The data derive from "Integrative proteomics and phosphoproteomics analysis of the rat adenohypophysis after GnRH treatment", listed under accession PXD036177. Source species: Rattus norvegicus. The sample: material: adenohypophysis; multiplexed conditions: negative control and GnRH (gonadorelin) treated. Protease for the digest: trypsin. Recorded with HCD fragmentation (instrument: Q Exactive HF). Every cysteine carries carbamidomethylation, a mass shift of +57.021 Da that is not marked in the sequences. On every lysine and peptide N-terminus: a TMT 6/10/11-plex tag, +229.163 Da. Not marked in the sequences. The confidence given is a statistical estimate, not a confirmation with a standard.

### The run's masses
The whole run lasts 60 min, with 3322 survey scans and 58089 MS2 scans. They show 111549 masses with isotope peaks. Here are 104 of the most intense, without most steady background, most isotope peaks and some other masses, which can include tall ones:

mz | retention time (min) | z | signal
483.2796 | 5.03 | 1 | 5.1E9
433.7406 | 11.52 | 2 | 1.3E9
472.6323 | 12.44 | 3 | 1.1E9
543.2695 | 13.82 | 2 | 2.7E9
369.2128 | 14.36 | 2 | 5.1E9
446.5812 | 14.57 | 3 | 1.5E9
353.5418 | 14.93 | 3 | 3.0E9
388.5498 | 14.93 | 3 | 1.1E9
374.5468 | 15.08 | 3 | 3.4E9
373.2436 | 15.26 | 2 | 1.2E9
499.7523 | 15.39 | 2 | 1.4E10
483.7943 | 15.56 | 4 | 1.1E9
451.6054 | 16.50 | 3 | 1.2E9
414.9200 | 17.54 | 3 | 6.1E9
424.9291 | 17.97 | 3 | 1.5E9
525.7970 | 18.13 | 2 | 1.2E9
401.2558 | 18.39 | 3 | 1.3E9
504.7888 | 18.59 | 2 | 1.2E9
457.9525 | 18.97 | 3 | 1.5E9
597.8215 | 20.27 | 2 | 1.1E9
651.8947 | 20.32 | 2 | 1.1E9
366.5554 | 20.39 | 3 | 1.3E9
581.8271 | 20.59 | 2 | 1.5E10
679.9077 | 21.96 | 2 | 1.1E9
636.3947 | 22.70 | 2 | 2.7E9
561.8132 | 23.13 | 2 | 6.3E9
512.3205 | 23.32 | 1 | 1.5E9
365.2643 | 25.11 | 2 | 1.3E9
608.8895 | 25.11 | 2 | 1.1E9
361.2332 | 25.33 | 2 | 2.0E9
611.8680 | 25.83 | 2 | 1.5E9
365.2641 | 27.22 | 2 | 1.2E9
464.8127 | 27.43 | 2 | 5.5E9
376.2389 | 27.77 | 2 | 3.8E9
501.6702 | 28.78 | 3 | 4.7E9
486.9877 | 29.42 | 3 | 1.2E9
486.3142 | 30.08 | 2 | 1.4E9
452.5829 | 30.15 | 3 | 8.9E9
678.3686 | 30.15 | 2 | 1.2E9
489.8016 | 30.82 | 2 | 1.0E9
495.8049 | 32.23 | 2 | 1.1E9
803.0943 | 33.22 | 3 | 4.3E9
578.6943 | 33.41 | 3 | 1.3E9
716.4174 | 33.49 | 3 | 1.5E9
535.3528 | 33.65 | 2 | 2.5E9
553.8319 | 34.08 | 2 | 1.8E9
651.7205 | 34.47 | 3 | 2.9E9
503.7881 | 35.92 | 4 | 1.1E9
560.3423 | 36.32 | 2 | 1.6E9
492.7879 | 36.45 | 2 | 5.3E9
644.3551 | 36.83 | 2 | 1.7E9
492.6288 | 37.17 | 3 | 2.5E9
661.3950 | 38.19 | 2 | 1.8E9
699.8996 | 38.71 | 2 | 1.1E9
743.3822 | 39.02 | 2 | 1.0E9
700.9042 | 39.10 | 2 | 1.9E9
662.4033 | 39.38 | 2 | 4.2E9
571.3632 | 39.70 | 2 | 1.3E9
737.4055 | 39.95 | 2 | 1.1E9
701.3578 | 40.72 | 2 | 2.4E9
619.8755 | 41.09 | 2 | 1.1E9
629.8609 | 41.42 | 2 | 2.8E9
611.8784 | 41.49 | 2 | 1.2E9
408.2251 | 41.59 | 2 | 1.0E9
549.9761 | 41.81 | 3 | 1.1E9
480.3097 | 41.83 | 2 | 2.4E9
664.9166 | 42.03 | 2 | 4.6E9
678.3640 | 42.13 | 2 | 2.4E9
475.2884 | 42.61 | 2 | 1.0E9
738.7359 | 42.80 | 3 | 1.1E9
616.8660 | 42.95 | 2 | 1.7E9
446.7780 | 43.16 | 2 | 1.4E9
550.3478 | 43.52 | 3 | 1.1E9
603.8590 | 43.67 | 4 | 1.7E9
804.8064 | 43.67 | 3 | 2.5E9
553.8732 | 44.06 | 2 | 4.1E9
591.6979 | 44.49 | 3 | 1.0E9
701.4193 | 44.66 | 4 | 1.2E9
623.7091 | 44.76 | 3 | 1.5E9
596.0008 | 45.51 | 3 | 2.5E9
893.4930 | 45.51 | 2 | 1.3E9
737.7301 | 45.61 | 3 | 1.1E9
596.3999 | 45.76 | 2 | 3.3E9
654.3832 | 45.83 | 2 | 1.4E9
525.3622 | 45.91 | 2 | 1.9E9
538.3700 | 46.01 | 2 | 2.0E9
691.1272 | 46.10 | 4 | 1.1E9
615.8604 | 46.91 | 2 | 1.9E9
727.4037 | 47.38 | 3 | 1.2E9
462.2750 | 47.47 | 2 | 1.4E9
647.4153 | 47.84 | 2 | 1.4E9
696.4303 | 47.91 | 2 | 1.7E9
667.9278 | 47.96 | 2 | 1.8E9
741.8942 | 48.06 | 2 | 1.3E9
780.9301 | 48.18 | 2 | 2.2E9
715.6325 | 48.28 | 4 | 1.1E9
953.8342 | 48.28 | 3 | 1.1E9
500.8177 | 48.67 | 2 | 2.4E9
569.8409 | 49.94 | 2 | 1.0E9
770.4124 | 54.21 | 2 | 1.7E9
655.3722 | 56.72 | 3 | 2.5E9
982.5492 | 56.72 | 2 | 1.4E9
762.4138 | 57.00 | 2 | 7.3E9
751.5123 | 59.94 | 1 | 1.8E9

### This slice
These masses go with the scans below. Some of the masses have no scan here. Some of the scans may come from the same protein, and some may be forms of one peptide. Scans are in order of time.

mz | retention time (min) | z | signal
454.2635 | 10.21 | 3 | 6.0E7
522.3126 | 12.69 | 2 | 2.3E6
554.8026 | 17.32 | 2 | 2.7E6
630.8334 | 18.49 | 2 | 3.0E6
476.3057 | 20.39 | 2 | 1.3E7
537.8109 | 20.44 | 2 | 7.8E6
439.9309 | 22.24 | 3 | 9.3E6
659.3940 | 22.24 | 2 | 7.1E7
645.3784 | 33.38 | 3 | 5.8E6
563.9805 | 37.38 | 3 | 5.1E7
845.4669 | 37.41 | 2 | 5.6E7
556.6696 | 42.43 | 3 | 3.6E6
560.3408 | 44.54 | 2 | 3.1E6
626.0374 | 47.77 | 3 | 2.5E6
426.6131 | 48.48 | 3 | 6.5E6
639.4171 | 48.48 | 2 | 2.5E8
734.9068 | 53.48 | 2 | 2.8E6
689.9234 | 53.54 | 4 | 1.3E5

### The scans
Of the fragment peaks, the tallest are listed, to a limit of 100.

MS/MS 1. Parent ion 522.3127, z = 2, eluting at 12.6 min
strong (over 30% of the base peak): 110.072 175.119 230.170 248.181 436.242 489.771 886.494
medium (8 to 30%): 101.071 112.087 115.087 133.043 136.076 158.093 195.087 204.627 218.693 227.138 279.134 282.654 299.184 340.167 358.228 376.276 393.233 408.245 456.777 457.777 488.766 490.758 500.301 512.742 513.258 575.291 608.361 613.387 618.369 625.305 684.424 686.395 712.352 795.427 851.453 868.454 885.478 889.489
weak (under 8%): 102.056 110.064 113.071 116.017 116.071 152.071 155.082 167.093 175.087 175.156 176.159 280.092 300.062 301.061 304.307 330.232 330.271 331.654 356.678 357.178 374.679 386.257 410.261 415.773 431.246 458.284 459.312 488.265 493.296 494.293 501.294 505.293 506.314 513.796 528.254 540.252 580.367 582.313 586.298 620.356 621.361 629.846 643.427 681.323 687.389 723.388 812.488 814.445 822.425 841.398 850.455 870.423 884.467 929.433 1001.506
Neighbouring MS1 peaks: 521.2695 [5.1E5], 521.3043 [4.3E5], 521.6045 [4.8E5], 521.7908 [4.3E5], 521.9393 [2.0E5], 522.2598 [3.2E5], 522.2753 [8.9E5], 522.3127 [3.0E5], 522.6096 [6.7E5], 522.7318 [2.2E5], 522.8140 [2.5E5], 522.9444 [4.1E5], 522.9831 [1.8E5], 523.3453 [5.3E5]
Annotated peaks:
m/z 175.119: y1
m/z 686.395: y7
m/z 358.228: b1
m/z 500.301: b3
m/z 613.387: b4
m/z 684.424: b5
m/z 812.488: b6
m/z 158.093: y1-NH3
m/z 330.232: a1
m/z 513.796: prec-NH3^2
m/z 101.071: immonium Q
m/z 112.087: immonium R-NH3
m/z 230.170: tag ion
Best hit: QAALAQGR
Chance of being right: 0.90
Protein: Formin homology 2 domain containing 1 (Fhod1, A0A0G2JZ38)

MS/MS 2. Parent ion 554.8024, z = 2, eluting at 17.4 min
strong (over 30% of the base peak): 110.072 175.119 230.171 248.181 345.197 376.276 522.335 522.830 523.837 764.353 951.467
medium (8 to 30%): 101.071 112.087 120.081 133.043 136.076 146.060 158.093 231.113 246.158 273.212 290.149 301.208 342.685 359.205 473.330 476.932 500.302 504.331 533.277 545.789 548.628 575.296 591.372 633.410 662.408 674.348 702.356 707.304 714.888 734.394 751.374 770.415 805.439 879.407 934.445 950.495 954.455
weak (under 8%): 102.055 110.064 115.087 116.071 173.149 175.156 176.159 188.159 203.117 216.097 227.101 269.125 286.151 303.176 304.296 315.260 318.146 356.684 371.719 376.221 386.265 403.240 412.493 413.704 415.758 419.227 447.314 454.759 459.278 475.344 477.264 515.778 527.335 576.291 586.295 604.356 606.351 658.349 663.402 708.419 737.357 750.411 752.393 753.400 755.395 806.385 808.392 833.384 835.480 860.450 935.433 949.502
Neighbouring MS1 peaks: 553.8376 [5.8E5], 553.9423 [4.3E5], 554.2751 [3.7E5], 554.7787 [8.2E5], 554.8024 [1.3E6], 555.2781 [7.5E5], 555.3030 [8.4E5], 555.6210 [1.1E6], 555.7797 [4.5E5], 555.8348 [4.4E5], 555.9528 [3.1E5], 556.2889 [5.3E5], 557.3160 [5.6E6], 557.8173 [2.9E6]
Annotated peaks:
m/z 175.119: y1
m/z 737.357: y6
m/z 808.392: y7
m/z 301.208: b1
m/z 459.278: b3
m/z 606.351: b4
m/z 734.394: b5
m/z 805.439: b6
m/z 158.093: y1-NH3
m/z 286.151: y2-H2O
m/z 273.212: a1
m/z 545.789: prec-H2O^2
m/z 101.071: immonium Q
m/z 102.055: immonium E
m/z 112.087: immonium R-NH3
m/z 120.081: immonium F
m/z 230.171: tag ion
Best hit: AASFQAER
Chance of being right: 0.90
Protein: Lysine-specific demethylase 4B (Kdm4b, M0RB75)

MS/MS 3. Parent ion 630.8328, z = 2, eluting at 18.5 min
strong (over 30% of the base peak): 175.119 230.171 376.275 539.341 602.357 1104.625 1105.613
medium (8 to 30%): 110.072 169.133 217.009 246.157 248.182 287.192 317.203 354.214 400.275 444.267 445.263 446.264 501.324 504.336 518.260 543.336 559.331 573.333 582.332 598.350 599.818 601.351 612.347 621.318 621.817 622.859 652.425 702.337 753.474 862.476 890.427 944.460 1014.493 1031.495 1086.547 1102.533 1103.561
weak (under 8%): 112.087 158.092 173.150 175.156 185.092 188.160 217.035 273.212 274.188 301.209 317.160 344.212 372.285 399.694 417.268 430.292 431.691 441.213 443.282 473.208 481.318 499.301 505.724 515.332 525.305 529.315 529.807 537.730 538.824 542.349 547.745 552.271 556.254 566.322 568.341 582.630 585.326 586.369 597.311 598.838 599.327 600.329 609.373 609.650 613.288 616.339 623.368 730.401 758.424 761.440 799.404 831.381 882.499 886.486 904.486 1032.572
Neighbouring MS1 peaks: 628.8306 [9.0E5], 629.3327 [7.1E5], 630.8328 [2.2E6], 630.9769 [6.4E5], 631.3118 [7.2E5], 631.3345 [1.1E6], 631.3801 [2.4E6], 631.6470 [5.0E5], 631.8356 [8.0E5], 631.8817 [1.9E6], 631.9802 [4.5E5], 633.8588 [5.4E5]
Annotated peaks:
m/z 175.119: y1
m/z 274.188: y2
m/z 702.337: y7
m/z 831.381: y8
m/z 944.460: y9
m/z 317.203: b1
m/z 430.292: b2
m/z 559.331: b3
m/z 730.401: b6
m/z 890.427: b7
m/z 1086.547: b9
m/z 158.092: y1-NH3
m/z 354.214: y3-NH3
m/z 112.087: immonium R-NH3
m/z 230.171: tag ion
Best hit: SLEGGGCPVR
Chance of being right: 0.99
Protein: Formin homology 2 domain containing 1 (Fhod1, A0A0G2JZ38)

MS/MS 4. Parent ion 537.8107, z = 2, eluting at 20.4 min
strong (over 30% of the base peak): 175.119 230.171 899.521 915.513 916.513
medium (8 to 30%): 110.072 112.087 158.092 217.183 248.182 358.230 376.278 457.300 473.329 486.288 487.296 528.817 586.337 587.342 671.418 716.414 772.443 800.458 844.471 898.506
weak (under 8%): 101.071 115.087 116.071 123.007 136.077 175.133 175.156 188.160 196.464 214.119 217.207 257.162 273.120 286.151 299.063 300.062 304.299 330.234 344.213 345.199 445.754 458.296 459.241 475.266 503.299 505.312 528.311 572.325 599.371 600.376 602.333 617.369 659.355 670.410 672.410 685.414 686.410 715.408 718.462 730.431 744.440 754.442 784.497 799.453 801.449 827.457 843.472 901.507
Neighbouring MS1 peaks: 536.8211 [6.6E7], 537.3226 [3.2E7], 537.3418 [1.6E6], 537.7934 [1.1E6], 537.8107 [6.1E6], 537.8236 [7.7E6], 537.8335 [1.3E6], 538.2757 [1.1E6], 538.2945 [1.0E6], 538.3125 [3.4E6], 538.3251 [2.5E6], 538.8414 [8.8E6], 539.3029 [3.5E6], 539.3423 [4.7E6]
Annotated peaks:
m/z 175.119: y1
m/z 503.299: y4
m/z 730.431: y6
m/z 345.199: b1
m/z 459.241: b2
m/z 572.325: b3
m/z 659.355: b4
m/z 772.443: b5
m/z 158.092: y1-NH3
m/z 286.151: y2-NH3
m/z 754.442: b5-H2O
m/z 101.071: immonium Q
m/z 112.087: immonium R-NH3
m/z 230.171: tag ion
Best hit: DNISLQR
Chance of being right: 0.95
Protein: U3 small nucleolar RNA-associated protein 4 homolog (Utp4, Q5I0C9)

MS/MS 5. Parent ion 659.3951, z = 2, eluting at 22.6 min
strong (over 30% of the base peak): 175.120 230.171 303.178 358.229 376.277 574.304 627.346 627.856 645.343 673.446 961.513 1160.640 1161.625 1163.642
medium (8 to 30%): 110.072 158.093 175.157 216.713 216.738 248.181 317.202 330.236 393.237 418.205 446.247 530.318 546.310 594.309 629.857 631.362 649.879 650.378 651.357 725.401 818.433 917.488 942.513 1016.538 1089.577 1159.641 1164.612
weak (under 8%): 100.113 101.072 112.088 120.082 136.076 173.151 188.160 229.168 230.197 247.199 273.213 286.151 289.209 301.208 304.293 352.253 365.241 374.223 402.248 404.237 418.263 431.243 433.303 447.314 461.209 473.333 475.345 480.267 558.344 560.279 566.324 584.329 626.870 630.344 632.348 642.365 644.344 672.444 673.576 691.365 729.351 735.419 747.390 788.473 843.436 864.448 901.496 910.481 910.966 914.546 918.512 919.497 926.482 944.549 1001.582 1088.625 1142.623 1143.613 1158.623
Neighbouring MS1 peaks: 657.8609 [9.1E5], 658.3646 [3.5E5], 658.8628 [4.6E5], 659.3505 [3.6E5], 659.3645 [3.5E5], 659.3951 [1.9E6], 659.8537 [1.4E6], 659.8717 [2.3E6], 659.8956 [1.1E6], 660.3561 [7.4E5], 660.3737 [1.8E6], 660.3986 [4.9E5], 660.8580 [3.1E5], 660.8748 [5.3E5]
Annotated peaks:
m/z 376.277: y1
m/z 475.345: y2
m/z 673.446: y4
m/z 788.473: y5
m/z 944.549: y7
m/z 1001.582: y8
m/z 317.202: b1
m/z 374.223: b2
m/z 431.243: b3
m/z 530.318: b4
m/z 645.343: b5
m/z 843.436: b7
m/z 942.513: b8
m/z 289.209: a1
m/z 650.378: prec-H2O^2
m/z 230.171: tag ion
Best hit: SGGVDPTVK
Chance of being right: 0.99
Protein: Gem-associated protein 5 (Gemin5, D3ZGD0)

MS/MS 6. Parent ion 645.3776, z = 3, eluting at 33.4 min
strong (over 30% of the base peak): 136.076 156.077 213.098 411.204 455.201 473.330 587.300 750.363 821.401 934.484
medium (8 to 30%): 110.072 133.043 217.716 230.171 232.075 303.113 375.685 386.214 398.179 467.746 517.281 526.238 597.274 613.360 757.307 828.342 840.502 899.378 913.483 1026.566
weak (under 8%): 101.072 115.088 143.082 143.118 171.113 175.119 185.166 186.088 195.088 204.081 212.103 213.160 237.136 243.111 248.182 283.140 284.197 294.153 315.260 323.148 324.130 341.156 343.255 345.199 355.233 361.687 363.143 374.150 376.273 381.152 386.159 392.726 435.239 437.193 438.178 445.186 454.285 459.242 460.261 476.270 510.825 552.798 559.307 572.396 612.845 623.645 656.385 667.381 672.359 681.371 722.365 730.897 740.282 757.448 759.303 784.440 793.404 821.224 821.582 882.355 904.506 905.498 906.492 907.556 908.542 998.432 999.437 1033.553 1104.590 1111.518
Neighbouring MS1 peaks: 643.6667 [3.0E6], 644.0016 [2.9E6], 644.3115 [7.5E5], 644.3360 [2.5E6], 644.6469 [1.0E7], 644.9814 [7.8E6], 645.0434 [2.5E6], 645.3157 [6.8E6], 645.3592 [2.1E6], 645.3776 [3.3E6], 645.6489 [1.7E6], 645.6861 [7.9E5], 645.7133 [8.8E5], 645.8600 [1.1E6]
Annotated peaks:
m/z 376.273: y1
m/z 473.330: y2
m/z 572.396: y3
m/z 355.233: y4^2
m/z 907.556: y6
m/z 454.285: y6^2
m/z 510.825: y7^2
m/z 460.261: b2
m/z 656.385: b4
m/z 784.440: b5
m/z 913.483: b6
m/z 1026.566: b7
m/z 681.371: b10^2
m/z 730.897: b11^2
m/z 672.359: b10-H2O^2
m/z 101.072: immonium Q
m/z 110.072: immonium H
m/z 230.171: tag ion
Best hit: TEPVQELPTHVPK at M+1
Chance of being right: 0.80
Alternative assignments: something unlisted, 0.20
Protein: Formin homology 2 domain containing 1 (Fhod1, A0A0G2JZ38), if the peptide is right

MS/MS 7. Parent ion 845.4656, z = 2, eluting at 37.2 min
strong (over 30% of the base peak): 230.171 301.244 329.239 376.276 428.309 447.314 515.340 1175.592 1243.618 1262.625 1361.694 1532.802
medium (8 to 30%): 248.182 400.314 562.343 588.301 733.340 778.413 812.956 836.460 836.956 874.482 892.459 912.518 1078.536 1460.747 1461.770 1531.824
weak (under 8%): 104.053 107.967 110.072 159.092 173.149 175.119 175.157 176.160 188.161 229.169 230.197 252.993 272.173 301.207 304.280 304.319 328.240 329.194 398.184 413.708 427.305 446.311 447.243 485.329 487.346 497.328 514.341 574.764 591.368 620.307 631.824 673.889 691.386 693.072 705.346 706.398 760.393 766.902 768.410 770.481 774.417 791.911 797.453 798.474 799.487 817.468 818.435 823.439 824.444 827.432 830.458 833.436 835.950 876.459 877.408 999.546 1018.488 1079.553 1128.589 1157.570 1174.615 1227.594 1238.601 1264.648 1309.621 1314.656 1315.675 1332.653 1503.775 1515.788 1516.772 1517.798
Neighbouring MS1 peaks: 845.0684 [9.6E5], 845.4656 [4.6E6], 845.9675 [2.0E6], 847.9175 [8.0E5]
Annotated peaks:
m/z 376.276: y1
m/z 447.314: y2
m/z 562.343: y3
m/z 691.386: y4
m/z 778.413: y5
m/z 892.459: y6
m/z 1078.536: y7
m/z 1175.592: y8
m/z 588.301: y8^2
m/z 1262.625: y9
m/z 1361.694: y10
m/z 329.239: b1
m/z 428.309: b2
m/z 515.340: b3
m/z 798.474: b5
m/z 912.518: b6
m/z 999.546: b7
m/z 1128.589: b8
m/z 1243.618: b9
m/z 1314.656: b10
m/z 497.328: b3-H2O
m/z 301.244: a1
m/z 400.314: a2
m/z 487.346: a3
m/z 770.481: a5
m/z 836.460: prec-H2O^2
m/z 836.956: prec-NH3^2
m/z 398.184: PWN internal
m/z 159.092: immonium W
m/z 230.171: tag ion
Best hit: VVSPWNSEDAK
Chance of being right: 0.99
Protein: Pyruvate dehydrogenase E1 component subunit beta, mitochondrial (Pdhb, P49432)

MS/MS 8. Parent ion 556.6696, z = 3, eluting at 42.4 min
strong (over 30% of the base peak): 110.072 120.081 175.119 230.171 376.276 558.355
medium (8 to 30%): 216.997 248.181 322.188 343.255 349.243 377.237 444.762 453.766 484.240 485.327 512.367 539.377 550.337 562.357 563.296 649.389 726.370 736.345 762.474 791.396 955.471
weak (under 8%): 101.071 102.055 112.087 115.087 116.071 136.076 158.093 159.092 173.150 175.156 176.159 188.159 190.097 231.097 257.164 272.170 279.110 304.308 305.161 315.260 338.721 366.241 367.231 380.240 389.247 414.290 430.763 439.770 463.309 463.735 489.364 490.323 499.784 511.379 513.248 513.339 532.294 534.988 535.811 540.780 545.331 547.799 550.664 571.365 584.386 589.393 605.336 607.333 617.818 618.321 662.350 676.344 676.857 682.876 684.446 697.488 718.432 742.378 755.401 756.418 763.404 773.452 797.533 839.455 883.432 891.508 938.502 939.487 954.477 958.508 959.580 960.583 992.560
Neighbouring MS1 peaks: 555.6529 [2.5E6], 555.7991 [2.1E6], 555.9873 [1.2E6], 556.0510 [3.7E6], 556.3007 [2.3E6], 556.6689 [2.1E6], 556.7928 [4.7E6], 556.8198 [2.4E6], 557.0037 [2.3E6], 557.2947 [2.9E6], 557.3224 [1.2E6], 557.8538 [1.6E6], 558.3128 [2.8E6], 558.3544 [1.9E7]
Annotated peaks:
m/z 376.276: y1
m/z 562.357: y2
m/z 649.389: y3
m/z 762.474: y4
m/z 891.508: y5
m/z 992.560: y6
m/z 343.255: b1
m/z 539.377: b3
m/z 338.721: b4^2
m/z 389.247: b5^2
m/z 453.766: b6^2
m/z 545.331: y2-NH3
m/z 380.240: b5-H2O^2
m/z 444.762: b6-H2O^2
m/z 315.260: a1
m/z 511.379: a3
m/z 550.664: prec-H2O^3
m/z 102.055: immonium E
m/z 110.072: immonium H
m/z 159.092: immonium W
m/z 230.171: tag ion
Best hit: LPVHTEISWK
Chance of being right: 0.99
Protein: Gem-associated protein 5 (Gemin5, D3ZGD0)
Probably co-isolated: FPMGEFR, charge 2, m/z 556.79; its peaks: y1 175.119, y2 322.188, b3 605.336, b4 662.350, y6 736.345, b5 791.396

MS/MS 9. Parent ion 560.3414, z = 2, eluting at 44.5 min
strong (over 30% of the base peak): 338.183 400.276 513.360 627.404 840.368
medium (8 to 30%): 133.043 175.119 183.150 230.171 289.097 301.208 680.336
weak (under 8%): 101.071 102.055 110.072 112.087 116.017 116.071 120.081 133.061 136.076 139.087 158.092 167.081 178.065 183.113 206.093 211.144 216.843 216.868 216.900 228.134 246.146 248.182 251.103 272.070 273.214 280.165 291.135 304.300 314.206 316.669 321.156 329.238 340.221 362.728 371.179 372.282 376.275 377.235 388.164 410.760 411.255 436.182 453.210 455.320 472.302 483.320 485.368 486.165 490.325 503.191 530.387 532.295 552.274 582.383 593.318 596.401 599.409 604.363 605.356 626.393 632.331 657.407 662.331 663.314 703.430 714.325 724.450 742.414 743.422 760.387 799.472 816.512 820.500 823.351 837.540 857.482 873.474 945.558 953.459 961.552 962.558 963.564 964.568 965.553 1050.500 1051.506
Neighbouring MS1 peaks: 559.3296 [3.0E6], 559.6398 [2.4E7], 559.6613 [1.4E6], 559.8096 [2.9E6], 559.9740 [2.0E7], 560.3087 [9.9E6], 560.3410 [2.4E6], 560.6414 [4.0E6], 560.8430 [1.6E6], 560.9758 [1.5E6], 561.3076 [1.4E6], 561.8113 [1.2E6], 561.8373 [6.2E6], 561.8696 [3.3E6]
Annotated peaks:
m/z 175.119: y1
m/z 377.235: b1
m/z 490.325: b2
m/z 604.363: b3
m/z 703.430: b4
m/z 816.512: b5
m/z 945.558: b6
m/z 158.092: y1-NH3
m/z 102.055: immonium E
m/z 112.087: immonium R-NH3
m/z 120.081: immonium F
m/z 230.171: tag ion
Best hit: FLNVIER
Chance of being right: 0.90
Protein: Lysine-specific demethylase 4B (Kdm4b, M0RB75)
Probably co-isolated: AVLNPLCQVDYR, charge 3, m/z 559.64; its peaks: y2 338.183, b2 400.276, y3 453.210, b3 513.360, y4 552.274, b4 627.404, y5 680.336, b5 724.450, b6 837.540, y6 840.368, y8 1050.500

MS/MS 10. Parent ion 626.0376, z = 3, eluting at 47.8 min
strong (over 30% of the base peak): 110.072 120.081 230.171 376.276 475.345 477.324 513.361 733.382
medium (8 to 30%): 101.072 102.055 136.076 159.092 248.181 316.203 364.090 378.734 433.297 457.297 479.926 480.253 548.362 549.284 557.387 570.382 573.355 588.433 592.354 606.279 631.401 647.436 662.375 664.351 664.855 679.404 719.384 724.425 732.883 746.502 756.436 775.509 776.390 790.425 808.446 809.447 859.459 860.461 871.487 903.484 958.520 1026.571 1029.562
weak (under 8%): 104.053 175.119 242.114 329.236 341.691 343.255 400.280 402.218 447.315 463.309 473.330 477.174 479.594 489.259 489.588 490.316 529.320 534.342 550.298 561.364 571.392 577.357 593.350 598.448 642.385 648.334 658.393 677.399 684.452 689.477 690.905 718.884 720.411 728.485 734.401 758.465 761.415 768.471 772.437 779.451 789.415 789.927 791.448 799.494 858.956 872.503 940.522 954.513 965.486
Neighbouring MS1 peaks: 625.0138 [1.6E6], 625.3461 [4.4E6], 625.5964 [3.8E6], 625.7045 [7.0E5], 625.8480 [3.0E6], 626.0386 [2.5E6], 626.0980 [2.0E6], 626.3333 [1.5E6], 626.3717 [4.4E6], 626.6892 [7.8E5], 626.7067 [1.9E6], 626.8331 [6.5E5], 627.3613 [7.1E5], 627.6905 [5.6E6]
Annotated peaks:
m/z 376.276: y1
m/z 475.345: y2
m/z 588.433: y3
m/z 689.477: y4
m/z 746.502: y5
m/z 329.236: b1
m/z 457.297: b2
m/z 570.382: b3
m/z 871.487: b5
m/z 958.520: b6
m/z 1029.562: b7
m/z 728.485: y5-H2O
m/z 940.522: b6-H2O
m/z 101.072: immonium Q
m/z 159.092: immonium W
m/z 230.171: tag ion
Best hit: VQLWDSATGTLVK
Chance of being right: 0.99
Protein: U3 small nucleolar RNA-associated protein 4 homolog (Utp4, Q5I0C9)

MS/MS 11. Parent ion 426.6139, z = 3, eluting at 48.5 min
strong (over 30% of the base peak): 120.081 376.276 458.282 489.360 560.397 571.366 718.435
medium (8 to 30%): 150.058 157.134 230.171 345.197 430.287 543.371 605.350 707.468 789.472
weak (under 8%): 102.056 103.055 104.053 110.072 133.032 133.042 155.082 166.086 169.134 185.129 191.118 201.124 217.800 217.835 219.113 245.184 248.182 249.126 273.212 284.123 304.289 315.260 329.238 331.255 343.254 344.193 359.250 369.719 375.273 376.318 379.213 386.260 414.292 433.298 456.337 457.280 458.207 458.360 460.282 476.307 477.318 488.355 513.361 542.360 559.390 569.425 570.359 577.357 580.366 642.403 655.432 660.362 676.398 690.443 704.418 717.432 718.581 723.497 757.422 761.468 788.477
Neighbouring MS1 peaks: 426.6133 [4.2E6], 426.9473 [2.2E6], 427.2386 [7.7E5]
Annotated peaks:
m/z 376.276: y1
m/z 489.360: y2
m/z 245.184: y2^2
m/z 560.397: y3
m/z 707.468: y4
m/z 345.197: b1
m/z 458.282: b2
m/z 571.366: b3
m/z 718.435: b4
m/z 789.472: b5
m/z 359.250: y1-NH3
m/z 690.443: y4-NH3
m/z 430.287: a2
m/z 543.371: a3
m/z 157.134: AI-CO internal
m/z 185.129: AI internal
m/z 191.118: FA-CO internal
m/z 219.113: FA internal
m/z 120.081: immonium F
m/z 230.171: tag ion
Best hit: DIIFAIK
Chance of being right: 0.85
Alternative assignments: DLIFALK, 0.10
The sequence fits with Ile and with Leu.
Protein: Pyruvate dehydrogenase E1 component subunit beta, mitochondrial (Pdhb, P49432)

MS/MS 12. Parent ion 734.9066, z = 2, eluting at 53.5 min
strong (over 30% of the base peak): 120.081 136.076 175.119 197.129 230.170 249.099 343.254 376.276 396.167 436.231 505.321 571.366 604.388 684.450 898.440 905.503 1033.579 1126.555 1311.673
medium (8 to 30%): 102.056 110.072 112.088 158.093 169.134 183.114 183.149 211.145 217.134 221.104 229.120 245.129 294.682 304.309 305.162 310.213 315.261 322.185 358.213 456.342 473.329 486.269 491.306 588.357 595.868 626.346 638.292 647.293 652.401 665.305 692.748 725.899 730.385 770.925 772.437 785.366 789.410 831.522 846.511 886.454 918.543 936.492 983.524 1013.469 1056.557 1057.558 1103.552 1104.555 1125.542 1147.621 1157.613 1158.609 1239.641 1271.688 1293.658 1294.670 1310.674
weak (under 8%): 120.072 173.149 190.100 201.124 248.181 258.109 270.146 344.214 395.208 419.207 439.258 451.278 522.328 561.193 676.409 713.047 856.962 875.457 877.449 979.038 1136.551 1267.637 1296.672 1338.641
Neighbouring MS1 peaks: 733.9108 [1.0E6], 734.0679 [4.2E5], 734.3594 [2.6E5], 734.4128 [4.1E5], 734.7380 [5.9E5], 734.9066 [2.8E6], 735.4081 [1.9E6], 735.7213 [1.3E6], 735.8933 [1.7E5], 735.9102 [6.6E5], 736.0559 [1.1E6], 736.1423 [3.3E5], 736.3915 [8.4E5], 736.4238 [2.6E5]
Annotated peaks:
m/z 175.119: y1
m/z 322.185: y2
m/z 436.231: y3
m/z 638.292: y5
m/z 785.366: y6
m/z 898.440: y7
m/z 1013.469: y8
m/z 1126.555: y9
m/z 343.254: b1
m/z 456.342: b2
m/z 571.366: b3
m/z 684.450: b4
m/z 831.522: b5
m/z 918.543: b6
m/z 1033.579: b7
m/z 1147.621: b8
m/z 158.093: y1-NH3
m/z 305.162: y2-NH3
m/z 419.207: y3-NH3
m/z 315.261: a1
m/z 725.899: prec-H2O^2
m/z 112.088: immonium R-NH3
m/z 120.081: immonium F
m/z 230.170: tag ion
Best hit: LLDLFSDNFR
Chance of being right: 0.99
Protein: unspecific monooxygenase (Cyp2t1, E9PSZ7)
Probably co-isolated: NPANYFAEVEQMAFDPSNM(+15.99)PPGIEPSPDK, charge 5, m/z 734.16; its peaks: y1 376.276, y2 491.306, y3 588.357, b4 626.346, y5 772.437, b5 789.410, b8 1136.551

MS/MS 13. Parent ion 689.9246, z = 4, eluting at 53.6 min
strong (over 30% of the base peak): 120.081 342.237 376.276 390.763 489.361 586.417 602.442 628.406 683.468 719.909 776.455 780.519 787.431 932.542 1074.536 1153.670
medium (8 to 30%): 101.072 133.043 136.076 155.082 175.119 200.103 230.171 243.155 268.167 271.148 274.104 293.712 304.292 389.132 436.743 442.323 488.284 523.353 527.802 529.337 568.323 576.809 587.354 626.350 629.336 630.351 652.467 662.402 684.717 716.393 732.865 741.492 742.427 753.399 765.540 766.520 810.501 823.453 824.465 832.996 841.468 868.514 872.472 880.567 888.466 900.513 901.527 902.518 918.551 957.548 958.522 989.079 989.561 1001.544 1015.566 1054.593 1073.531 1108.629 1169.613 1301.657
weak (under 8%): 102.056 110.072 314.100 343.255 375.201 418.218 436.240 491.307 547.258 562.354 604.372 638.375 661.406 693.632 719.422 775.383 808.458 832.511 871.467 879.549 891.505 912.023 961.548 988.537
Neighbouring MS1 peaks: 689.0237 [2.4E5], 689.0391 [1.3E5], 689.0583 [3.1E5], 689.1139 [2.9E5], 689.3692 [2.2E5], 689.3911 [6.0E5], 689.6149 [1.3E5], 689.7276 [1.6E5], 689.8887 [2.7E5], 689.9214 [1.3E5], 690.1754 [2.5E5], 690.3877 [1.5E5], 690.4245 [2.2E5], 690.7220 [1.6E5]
Annotated peaks:
m/z 376.276: y1
m/z 489.361: y2
m/z 586.417: y3
m/z 293.712: y3^2
m/z 683.468: y4
m/z 342.237: y4^2
m/z 780.519: y5
m/z 390.763: y5^2
m/z 662.402: b10^2
m/z 719.909: b11^2
m/z 776.455: b12^2
m/z 832.996: b13^2
m/z 868.514: b14^2
m/z 932.542: b15^2
m/z 989.079: b16^2
m/z 491.307: b7-NH3^2
m/z 101.072: immonium Q
m/z 102.056: immonium E
m/z 230.171: tag ion
Best hit: TLVAVERPLDDIIAQLPPPIK
Chance of being right: 0.98
Protein: U3 small nucleolar RNA-associated protein 4 homolog (Utp4, Q5I0C9)

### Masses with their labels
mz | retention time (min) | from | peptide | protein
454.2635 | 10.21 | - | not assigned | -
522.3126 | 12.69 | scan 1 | QAALAQGR | Fhod1
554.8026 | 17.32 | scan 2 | AASFQAER | Kdm4b
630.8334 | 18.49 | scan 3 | SLEGGGCPVR | Fhod1
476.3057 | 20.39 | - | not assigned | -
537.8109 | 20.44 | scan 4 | DNISLQR | Utp4
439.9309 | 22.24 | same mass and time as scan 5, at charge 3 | SGGVDPTVK | Gemin5
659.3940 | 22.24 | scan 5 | SGGVDPTVK | Gemin5
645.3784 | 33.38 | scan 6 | TEPVQELPTHVPK at M+1 (uncertain) | Fhod1, if the peptide is right
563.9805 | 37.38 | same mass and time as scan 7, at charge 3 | VVSPWNSEDAK | Pdhb
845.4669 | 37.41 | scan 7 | VVSPWNSEDAK | Pdhb
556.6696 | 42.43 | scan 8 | LPVHTEISWK | Gemin5
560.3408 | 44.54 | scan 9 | FLNVIER | Kdm4b
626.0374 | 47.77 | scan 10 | VQLWDSATGTLVK | Utp4
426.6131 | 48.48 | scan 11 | DIIFAIK | Pdhb
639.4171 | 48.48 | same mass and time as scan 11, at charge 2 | DIIFAIK | Pdhb
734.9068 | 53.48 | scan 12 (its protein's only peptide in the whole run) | LLDLFSDNFR | Cyp2t1 (rests on one peptide)
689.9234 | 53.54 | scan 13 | TLVAVERPLDDIIAQLPPPIK | Utp4

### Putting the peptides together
- Scans 1 and 3: 2 peptides of Formin homology 2 domain containing 1 (Fhod1, A0A0G2JZ38). These scans cover residues 370-379 and 458-465 of its 1180 residues. Scan 6 may belong here too.
- Scans 2 and 9: 2 peptides of Lysine-specific demethylase 4B (Kdm4b, M0RB75). These scans cover residues 667-674 and 830-836 of its 1099 residues.
- Scans 4, 10 and 13: 3 peptides of U3 small nucleolar RNA-associated protein 4 homolog (Utp4, Q5I0C9). These scans cover residues 218-230, 423-429 and 660-680 of its 686 residues.
- Scans 5 and 8: 2 peptides of Gem-associated protein 5 (Gemin5, D3ZGD0). These scans cover residues 274-282 and 536-545 of its 1498 residues.
- Scans 7 and 11: 2 peptides of Pyruvate dehydrogenase E1 component subunit beta, mitochondrial (Pdhb, P49432). These scans cover residues 174-184 and 348-354 of its 359 residues.